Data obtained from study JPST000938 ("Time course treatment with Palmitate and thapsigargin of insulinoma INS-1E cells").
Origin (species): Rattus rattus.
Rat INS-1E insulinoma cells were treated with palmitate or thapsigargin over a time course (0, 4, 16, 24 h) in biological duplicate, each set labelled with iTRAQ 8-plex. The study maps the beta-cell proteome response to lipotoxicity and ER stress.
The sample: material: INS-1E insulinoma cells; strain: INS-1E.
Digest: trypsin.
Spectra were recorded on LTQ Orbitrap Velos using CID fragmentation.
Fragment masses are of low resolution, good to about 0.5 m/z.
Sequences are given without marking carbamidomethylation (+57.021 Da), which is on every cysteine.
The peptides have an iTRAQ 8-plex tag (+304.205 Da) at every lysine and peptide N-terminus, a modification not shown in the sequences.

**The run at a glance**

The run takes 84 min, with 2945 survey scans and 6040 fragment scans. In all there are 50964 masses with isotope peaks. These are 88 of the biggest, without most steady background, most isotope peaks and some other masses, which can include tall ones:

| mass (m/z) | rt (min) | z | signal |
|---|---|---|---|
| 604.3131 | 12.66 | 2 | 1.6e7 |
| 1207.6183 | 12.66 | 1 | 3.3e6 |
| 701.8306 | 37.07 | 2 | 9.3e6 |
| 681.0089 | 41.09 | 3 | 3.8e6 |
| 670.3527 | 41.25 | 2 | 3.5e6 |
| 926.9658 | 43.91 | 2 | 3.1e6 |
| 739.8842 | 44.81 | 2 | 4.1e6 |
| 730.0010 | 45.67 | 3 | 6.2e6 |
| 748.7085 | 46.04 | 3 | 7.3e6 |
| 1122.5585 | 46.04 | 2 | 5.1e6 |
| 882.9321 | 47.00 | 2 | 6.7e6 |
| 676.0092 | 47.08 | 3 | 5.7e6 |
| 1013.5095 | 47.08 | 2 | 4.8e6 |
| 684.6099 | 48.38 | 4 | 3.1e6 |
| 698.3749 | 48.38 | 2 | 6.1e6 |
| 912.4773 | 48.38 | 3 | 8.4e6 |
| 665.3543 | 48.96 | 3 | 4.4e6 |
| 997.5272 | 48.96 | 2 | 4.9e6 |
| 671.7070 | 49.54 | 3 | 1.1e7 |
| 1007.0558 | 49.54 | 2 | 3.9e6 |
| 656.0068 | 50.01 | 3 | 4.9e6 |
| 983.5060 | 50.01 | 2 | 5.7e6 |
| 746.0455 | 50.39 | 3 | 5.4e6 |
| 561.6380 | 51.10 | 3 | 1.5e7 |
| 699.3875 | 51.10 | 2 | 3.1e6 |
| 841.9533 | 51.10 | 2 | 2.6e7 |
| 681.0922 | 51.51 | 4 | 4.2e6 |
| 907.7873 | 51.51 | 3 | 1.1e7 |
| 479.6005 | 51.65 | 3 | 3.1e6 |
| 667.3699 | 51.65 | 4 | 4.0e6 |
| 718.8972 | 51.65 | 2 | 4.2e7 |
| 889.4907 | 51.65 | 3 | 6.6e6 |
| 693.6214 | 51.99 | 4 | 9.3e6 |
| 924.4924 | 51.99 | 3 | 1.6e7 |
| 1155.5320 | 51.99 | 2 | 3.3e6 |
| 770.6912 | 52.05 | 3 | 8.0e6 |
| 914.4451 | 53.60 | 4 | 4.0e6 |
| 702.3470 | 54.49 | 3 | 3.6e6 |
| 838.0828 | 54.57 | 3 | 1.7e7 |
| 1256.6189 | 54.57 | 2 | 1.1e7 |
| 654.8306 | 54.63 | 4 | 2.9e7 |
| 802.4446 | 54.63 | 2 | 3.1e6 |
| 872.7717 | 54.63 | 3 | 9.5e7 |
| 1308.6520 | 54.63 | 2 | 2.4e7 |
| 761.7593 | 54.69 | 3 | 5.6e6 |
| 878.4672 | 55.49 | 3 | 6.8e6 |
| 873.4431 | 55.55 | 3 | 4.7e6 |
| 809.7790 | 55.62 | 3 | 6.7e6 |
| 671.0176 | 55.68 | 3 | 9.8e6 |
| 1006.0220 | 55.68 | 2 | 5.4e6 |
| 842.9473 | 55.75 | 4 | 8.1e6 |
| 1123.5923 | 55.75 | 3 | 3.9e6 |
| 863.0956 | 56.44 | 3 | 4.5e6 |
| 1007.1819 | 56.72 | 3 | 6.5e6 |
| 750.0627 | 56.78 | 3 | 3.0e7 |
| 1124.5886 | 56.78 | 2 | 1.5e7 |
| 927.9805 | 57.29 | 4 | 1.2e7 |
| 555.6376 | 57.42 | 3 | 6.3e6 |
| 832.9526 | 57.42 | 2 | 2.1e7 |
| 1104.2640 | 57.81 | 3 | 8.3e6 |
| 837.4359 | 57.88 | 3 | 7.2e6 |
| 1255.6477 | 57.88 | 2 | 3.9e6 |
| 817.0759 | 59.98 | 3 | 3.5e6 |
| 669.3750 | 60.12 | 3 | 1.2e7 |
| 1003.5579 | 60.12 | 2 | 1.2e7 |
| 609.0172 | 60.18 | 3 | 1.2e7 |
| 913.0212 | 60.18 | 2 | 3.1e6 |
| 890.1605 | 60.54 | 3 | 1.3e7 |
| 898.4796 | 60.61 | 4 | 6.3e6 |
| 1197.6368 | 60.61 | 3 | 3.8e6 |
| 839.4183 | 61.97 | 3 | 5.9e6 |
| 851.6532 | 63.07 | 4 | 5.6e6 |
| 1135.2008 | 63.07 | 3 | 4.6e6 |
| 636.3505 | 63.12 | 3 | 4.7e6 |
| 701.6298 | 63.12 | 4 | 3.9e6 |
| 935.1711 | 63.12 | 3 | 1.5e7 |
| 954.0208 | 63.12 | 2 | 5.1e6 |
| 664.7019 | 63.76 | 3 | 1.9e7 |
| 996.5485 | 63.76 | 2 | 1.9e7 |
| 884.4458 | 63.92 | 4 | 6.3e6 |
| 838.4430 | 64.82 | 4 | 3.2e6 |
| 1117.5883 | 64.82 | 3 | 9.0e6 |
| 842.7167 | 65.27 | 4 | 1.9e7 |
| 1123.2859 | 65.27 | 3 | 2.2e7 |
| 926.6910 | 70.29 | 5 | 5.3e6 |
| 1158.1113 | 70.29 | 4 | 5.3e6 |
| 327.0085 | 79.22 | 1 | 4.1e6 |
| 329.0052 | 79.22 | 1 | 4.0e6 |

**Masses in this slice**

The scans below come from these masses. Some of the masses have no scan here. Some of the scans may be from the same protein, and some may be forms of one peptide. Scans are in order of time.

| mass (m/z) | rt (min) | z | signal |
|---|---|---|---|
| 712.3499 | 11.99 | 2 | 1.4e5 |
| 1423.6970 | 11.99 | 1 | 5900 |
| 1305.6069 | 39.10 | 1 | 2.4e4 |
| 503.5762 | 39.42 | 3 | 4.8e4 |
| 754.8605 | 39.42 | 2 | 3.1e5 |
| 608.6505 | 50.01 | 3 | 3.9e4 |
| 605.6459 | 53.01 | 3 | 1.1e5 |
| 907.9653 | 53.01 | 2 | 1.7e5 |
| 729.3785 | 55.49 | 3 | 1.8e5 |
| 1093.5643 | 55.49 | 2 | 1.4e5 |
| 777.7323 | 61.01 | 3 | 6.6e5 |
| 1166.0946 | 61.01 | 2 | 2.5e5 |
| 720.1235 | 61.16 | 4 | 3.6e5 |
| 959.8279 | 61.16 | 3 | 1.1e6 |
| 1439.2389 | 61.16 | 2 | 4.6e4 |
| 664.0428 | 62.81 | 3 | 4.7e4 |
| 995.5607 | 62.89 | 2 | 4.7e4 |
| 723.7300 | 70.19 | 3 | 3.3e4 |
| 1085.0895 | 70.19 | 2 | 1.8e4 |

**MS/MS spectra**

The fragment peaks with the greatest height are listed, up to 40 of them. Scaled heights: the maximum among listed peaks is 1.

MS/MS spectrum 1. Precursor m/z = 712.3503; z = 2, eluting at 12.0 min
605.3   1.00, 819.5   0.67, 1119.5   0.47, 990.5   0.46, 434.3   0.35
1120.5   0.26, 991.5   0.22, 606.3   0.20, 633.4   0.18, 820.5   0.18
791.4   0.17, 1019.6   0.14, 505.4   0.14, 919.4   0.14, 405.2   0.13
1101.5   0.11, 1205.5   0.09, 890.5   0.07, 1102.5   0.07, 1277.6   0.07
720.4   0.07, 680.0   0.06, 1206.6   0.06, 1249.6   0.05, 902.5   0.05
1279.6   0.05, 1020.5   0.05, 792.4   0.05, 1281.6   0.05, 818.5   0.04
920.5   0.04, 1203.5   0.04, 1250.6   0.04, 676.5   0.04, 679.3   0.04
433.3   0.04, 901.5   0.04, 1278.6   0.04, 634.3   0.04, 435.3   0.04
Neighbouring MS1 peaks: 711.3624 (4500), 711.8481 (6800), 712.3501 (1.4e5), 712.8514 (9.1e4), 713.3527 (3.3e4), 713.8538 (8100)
Proposed sequence: EAQADAETER
Confidence: confident
Alternatives: none found
Fragment ions: y3 (405.2), b1 (434.3), b1 isotope (435.3), b2 (505.4), y5 (605.3), y5 isotope (606.3), b3 (633.4), b3 isotope (634.3), a4 (676.5), y6 (720.4), y7 (791.4), y7 isotope (792.4), b5 (819.5), b5 isotope (820.5), b6 (890.5), y8-H2O (901.5), y8-NH3 (902.5), y8 (919.4), y8 isotope (920.5), y9 (990.5), y9 isotope (991.5), b7 (1019.6), b7 isotope (1020.5), b9 (1249.6), b9 isotope (1250.6)

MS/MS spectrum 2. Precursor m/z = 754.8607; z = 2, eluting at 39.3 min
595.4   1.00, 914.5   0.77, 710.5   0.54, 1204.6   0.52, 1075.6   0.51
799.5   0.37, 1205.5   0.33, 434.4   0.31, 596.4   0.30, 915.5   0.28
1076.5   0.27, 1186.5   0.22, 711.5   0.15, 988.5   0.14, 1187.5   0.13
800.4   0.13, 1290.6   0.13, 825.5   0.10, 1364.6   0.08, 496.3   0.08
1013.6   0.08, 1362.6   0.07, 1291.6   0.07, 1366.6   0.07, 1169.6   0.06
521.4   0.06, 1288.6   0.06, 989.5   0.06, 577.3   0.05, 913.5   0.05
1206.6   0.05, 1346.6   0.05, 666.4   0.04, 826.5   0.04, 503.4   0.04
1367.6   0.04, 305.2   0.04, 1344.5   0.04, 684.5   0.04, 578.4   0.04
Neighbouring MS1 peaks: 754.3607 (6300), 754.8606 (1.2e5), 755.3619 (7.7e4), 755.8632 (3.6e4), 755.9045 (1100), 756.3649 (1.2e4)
Proposed sequence: ESYDDVSSFR
Confidence: confident
Alternatives: none found
Fragment ions: y2-NH3 (305.2), b1 (434.4), y4 (496.3), b2-H2O (503.4), b2 (521.4), y5-H2O (577.3), y5 (595.4), y5 isotope (596.4), b3-H2O (666.4), b3 (684.5), y6 (710.5), y6 isotope (711.5), b4 (799.5), b4 isotope (800.4), y7 (825.5), y7 isotope (826.5), b5 (914.5), b5 isotope (915.5), y8 (988.5), y8 isotope (989.5), b6 (1013.6), y9 (1075.6), y9 isotope (1076.5), b8-H2O (1169.6)

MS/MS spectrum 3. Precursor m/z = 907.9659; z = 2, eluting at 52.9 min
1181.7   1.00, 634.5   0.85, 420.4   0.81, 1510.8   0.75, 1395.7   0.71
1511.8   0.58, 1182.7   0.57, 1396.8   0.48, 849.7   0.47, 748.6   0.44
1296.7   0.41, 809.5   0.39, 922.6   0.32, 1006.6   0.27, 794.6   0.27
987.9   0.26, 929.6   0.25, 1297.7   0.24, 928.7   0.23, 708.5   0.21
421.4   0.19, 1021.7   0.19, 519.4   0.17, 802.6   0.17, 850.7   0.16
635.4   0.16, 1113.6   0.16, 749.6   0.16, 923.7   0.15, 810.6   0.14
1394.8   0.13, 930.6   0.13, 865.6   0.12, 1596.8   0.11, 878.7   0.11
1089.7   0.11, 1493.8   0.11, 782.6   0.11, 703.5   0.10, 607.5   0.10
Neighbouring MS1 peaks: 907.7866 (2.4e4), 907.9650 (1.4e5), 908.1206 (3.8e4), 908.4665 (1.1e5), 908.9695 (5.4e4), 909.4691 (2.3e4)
Proposed sequence: DVDCVLTTGEVFR
Confidence: confident
Alternatives: none found
Fragment ions: b1 (420.4), y3 (421.4), b2 (519.4), y5 (607.5), b3 (634.5), b3 isotope (635.4), y6 (708.5), b4 (794.6), y7 (809.5), y7 isotope (810.6), a5 (865.6), y8 (922.6), y8 isotope (923.7), b6 (1006.6), y9 (1021.7), b7-H2O (1089.7), y10 (1181.7), y10 isotope (1182.7), y11 (1296.7), y11 isotope (1297.7), b10 (1394.8), y12 (1395.7), y12 isotope (1396.8), b11 (1493.8)

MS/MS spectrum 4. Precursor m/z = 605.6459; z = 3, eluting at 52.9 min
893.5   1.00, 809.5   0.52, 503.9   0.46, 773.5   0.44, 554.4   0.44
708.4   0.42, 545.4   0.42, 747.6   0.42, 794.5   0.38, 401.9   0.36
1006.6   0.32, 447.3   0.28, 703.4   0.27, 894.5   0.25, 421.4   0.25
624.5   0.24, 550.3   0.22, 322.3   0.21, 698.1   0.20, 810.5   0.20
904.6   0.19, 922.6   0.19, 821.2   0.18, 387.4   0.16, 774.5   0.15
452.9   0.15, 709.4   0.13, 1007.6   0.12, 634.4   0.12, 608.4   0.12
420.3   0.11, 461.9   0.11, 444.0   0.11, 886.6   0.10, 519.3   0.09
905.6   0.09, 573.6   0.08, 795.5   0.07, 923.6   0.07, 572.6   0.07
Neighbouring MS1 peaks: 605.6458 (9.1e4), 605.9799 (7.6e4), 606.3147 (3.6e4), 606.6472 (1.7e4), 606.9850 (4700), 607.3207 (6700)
The same neutral mass as scan 3, in a different charge state and at about the same time. The peaks in common include scan 3's b2, b3, b4, b6, y3, y6, y7 and y8.
Proposed sequence: DVDCVLTTGEVFR
Confidence: confident
Alternatives: none found
Fragment ions: y2 (322.3), b1 (420.3), y3 (421.4), b5++ (447.3), y8-H2O++ (452.9), y8++ (461.9), b6++ (503.9), b2 (519.3), b7-H2O++ (545.4), y4 (550.3), b7++ (554.4), b9-H2O++ (624.5), b3 (634.4), b10++ (698.1), y6 (708.4), y6 isotope (709.4), b11++ (747.6), b4 (794.5), b4 isotope (795.5), y7 (809.5), y7 isotope (810.5), b12++ (821.2), b5 (893.5), b5 isotope (894.5), y8-H2O (904.6), y8-H2O isotope (905.6), y8 (922.6), y8 isotope (923.6), b6 (1006.6), b6 isotope (1007.6)

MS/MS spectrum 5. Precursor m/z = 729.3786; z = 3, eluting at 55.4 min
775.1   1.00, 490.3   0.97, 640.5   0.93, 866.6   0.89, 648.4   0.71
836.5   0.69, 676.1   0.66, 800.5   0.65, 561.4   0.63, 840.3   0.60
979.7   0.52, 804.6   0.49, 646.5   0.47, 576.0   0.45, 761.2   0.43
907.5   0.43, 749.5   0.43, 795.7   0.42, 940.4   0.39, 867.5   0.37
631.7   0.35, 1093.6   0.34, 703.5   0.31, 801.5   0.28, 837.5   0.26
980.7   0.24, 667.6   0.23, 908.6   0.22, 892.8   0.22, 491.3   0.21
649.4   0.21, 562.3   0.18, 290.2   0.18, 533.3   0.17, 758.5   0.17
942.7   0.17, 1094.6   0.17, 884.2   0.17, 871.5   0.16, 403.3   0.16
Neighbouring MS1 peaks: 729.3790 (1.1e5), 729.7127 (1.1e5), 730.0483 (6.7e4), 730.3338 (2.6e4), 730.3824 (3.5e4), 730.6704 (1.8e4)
Proposed sequence: DLLGYLNGEASTSASIDR
Confidence: confident
Alternatives: none found
Fragment ions: y2 (290.2), y3 (403.3), y4 (490.3), y4 isotope (491.3), b2 (533.3), y5 (561.4), y5 isotope (562.3), b9++ (640.5), b3 (646.5), y6 (648.4), y6 isotope (649.4), b10++ (676.1), b4 (703.5), y7 (749.5), b12-H2O++ (761.2), b13-H2O++ (804.6), y8 (836.5), y8 isotope (837.5), b5 (866.6), b5 isotope (867.5), y17++ (884.2), b15++ (892.8), y9 (907.5), y9 isotope (908.6), b6 (979.7), b6 isotope (980.7), y11 (1093.6), y11 isotope (1094.6)

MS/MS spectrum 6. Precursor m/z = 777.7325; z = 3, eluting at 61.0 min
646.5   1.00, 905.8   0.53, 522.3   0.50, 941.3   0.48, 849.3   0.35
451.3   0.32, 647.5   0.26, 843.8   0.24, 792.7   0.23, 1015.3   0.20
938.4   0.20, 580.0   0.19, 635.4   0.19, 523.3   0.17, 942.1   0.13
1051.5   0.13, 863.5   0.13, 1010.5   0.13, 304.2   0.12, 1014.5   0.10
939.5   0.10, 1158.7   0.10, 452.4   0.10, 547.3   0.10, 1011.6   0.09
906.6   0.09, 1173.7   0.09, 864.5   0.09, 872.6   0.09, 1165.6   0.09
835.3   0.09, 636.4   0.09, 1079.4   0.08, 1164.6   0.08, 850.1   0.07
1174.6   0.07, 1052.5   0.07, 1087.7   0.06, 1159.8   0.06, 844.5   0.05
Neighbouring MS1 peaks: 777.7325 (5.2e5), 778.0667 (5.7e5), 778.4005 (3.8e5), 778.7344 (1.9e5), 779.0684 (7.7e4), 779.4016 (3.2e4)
Proposed sequence: ELVPESQAYM(+15.99)DLLAFER
Confidence: confident
Alternatives: none found
Fragment ions: y2 (304.2), y3 (451.3), y3 isotope (452.4), y4 (522.3), y4 isotope (523.3), b2 (547.3), b8++ (580.0), y5 (635.4), y5 isotope (636.4), b3 (646.5), b3 isotope (647.5), b11++ (792.7), y14++ (843.8), a5 (844.5), b12++ (849.3), y7 (863.5), b5 (872.6), b13++ (905.8), b14++ (941.3), y8 (1010.5), y8 isotope (1011.6), b15++ (1014.5), b16++ (1079.4), b7 (1087.7), b8 (1158.7), b8 isotope (1159.8), y9 (1173.7), y9 isotope (1174.6)

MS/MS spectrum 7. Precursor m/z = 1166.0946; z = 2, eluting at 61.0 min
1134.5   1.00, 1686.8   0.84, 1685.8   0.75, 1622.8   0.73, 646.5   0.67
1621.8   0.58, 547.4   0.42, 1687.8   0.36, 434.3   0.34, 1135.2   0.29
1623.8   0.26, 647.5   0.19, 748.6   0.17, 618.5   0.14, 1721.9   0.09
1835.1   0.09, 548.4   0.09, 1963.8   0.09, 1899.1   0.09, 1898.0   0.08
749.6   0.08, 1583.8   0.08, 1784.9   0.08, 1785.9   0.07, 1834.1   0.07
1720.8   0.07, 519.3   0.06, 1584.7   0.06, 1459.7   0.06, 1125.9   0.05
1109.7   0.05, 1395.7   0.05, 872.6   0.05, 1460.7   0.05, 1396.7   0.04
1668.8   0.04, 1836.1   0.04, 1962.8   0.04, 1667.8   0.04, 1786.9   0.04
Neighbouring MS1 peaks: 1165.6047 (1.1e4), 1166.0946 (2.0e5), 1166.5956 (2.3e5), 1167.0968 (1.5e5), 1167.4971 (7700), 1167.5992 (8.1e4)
Same neutral mass as scan 6, in a different charge state and at about the same time. The peaks in common include scan 6's b2, b3 and b5.
Proposed sequence: ELVPESQAYM(+15.99)DLLAFER
Confidence: fairly confident
Alternatives: none found
Fragment ions: b1 (434.3), a2 (519.3), b2 (547.4), b2 isotope (548.4), a3 (618.5), b3 (646.5), b3 isotope (647.5), y6 (748.6), y6 isotope (749.6), b5 (872.6), y12 (1459.7), y12 isotope (1460.7), b11 (1583.8), b11 isotope (1584.7), y14-H2O (1667.8), y14 (1685.8), y14 isotope (1686.8), y15 (1784.9), y15 isotope (1785.9), y16 (1898.0), y16 isotope (1899.1)

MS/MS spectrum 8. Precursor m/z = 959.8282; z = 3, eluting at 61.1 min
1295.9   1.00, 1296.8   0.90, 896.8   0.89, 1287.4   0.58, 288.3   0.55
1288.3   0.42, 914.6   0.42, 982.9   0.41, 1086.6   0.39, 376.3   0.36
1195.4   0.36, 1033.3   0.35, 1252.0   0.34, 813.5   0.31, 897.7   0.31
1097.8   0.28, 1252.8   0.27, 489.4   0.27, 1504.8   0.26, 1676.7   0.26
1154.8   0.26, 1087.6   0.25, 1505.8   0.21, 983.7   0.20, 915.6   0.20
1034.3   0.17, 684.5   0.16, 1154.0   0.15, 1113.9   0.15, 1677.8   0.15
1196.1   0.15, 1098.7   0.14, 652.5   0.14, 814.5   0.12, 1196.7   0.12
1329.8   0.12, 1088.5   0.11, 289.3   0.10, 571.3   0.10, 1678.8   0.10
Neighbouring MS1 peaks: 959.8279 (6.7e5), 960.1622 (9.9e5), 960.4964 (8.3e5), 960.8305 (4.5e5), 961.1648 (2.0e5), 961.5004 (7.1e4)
Proposed sequence: AIYFDGDFGQIVRYDEIPADLR
Confidence: fairly confident
Alternatives: none found
Fragment ions: y2 (288.3), b1 (376.3), b2 (489.4), y5 (571.3), b3 (652.5), y6 (684.5), y7 (813.5), y7 isotope (814.5), y15++ (896.8), b5 (914.6), b5 isotope (915.6), y17++ (982.9), b15++ (1033.3), b7 (1086.6), b7 isotope (1087.6), b16++ (1097.8), y19++ (1113.9), b17++ (1154.0), y20++ (1195.4), y21++ (1252.0), b20++ (1295.9), y11-NH3 (1329.8)

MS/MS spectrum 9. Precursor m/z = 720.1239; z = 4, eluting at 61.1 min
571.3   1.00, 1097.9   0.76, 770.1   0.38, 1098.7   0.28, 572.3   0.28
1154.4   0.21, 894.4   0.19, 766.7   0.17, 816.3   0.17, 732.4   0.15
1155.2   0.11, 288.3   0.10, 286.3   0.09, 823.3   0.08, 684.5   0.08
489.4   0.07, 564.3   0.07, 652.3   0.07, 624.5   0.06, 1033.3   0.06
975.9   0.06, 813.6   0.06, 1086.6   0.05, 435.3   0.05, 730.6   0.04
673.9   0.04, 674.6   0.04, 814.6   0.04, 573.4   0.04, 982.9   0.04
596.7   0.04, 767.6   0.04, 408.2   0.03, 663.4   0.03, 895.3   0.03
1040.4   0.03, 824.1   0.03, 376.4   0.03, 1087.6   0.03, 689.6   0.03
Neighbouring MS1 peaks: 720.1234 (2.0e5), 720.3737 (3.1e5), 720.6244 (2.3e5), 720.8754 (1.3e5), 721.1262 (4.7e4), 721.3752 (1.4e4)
Same neutral mass as scan 8, at another charge and at about the same time. The peaks in common include scan 8's b7, b15++, b16++, b17++, y2, y5, y6 and y7.
Proposed sequence: AIYFDGDFGQIVRYDEIPADLR
Confidence: confident
Alternatives: none found
Fragment ions: y5++ (286.3), y2 (288.3), b1 (376.4), b2 (489.4), y5 (571.3), y5 isotope (572.3), b3 (652.3), y11++ (673.9), y6 (684.5), y12++ (730.6), b11++ (766.7), y7 (813.6), b12++ (816.3), y14++ (823.3), b13++ (894.4), b15++ (1033.3), b7 (1086.6), b7 isotope (1087.6), b16++ (1097.9), b17++ (1154.4)

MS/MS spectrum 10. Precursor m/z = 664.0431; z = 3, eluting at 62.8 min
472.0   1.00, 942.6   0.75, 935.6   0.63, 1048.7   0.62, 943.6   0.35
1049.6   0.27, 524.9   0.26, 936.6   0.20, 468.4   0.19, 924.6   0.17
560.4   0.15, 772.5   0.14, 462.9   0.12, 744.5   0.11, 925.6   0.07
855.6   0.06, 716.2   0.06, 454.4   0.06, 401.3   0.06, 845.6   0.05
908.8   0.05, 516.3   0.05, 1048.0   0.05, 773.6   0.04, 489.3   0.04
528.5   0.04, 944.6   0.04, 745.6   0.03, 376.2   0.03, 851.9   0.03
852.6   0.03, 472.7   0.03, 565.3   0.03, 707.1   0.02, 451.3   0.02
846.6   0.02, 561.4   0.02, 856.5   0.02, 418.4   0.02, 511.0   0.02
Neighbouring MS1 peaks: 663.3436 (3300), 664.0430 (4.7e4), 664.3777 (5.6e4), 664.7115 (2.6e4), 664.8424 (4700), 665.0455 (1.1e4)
Proposed sequence: IAAPDYIPTVEDILR
Confidence: confident
Alternatives: none found
Fragment ions: y3 (401.3), b1 (418.4), y8-H2O++ (462.9), b6++ (468.4), y8++ (472.0), b2 (489.3), y4 (516.3), b7++ (524.9), y9++ (528.5), b3 (560.4), b3 isotope (561.4), y12++ (716.2), y6 (744.5), y6 isotope (745.6), b5 (772.5), b5 isotope (773.6), y7 (845.6), y7 isotope (846.6), b13++ (851.9), b14++ (908.8), y8-H2O (924.6), b6 (935.6), b6 isotope (936.6), y8 (942.6), y8 isotope (943.6), b7 (1048.7), b7 isotope (1049.6)

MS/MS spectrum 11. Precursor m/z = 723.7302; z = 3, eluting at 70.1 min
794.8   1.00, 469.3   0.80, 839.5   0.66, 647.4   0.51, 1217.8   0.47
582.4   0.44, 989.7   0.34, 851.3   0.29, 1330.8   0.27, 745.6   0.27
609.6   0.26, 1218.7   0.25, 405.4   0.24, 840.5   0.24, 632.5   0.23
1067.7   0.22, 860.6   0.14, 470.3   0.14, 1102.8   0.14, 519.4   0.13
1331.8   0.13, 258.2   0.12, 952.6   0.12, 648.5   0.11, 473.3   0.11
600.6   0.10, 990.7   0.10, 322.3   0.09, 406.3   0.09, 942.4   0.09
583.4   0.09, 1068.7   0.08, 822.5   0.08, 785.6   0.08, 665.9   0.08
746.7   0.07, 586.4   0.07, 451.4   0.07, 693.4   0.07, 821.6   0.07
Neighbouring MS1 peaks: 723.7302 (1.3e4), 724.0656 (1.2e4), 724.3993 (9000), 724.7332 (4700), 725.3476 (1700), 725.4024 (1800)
Proposed sequence: TLLLDELDIQELFM(+15.99)R
Confidence: confident
Alternatives: none found
Fragment ions: y2 (322.3), y3-H2O (451.4), y3 (469.3), y3 isotope (470.3), b2 (519.4), y4 (582.4), y4 isotope (583.4), b8-H2O++ (600.6), b8++ (609.6), b3 (632.5), b9++ (665.9), y5-H2O (693.4), b4 (745.6), b4 isotope (746.7), b11-H2O++ (785.6), b11++ (794.8), y6-H2O (821.6), y6-NH3 (822.5), y6 (839.5), y6 isotope (840.5), b12++ (851.3), b5 (860.6), y7 (952.6), b6 (989.7), b6 isotope (990.7), y8 (1067.7), y8 isotope (1068.7), b7 (1102.8), b8 (1217.8), b8 isotope (1218.7), b9 (1330.8), b9 isotope (1331.8)

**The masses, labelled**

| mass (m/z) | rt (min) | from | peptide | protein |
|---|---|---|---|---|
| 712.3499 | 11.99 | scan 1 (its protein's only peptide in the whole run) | EAQADAETER | Plcb3 (rests on one peptide) |
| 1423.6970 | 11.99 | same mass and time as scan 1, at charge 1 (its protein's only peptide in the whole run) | EAQADAETER | Plcb3 (rests on one peptide) |
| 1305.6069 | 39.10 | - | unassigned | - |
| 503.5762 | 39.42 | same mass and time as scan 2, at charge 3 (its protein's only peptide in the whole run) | ESYDDVSSFR | Ebna1bp2 (rests on one peptide) |
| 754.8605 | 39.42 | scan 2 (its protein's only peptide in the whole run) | ESYDDVSSFR | Ebna1bp2 (rests on one peptide) |
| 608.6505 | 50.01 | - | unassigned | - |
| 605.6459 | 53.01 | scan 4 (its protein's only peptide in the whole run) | DVDCVLTTGEVFR | Ciao3 (rests on one peptide) |
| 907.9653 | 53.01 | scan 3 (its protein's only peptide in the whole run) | DVDCVLTTGEVFR | Ciao3 (rests on one peptide) |
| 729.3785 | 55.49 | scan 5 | DLLGYLNGEASTSASIDR | Cdc73 |
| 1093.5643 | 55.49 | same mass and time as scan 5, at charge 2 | DLLGYLNGEASTSASIDR | Cdc73 |
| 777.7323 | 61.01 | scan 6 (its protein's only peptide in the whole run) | ELVPESQAYM(+15.99)DLLAFER | Smarcd2 (rests on one peptide) |
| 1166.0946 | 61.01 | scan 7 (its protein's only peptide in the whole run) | ELVPESQAYM(+15.99)DLLAFER | Smarcd2 (rests on one peptide) |
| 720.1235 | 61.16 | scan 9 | AIYFDGDFGQIVRYDEIPADLR | Gfm1 |
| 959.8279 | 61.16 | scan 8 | AIYFDGDFGQIVRYDEIPADLR | Gfm1 |
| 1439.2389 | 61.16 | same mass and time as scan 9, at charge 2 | AIYFDGDFGQIVRYDEIPADLR | Gfm1 |
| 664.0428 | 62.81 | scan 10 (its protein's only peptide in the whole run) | IAAPDYIPTVEDILR | Gnaz (rests on one peptide) |
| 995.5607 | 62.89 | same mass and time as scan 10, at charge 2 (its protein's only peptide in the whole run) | IAAPDYIPTVEDILR | Gnaz (rests on one peptide) |
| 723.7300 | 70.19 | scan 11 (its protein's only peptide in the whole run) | TLLLDELDIQELFM(+15.99)R | Edrf1 (rests on one peptide) |
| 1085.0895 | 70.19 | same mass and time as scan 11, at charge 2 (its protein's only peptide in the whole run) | TLLLDELDIQELFM(+15.99)R | Edrf1 (rests on one peptide) |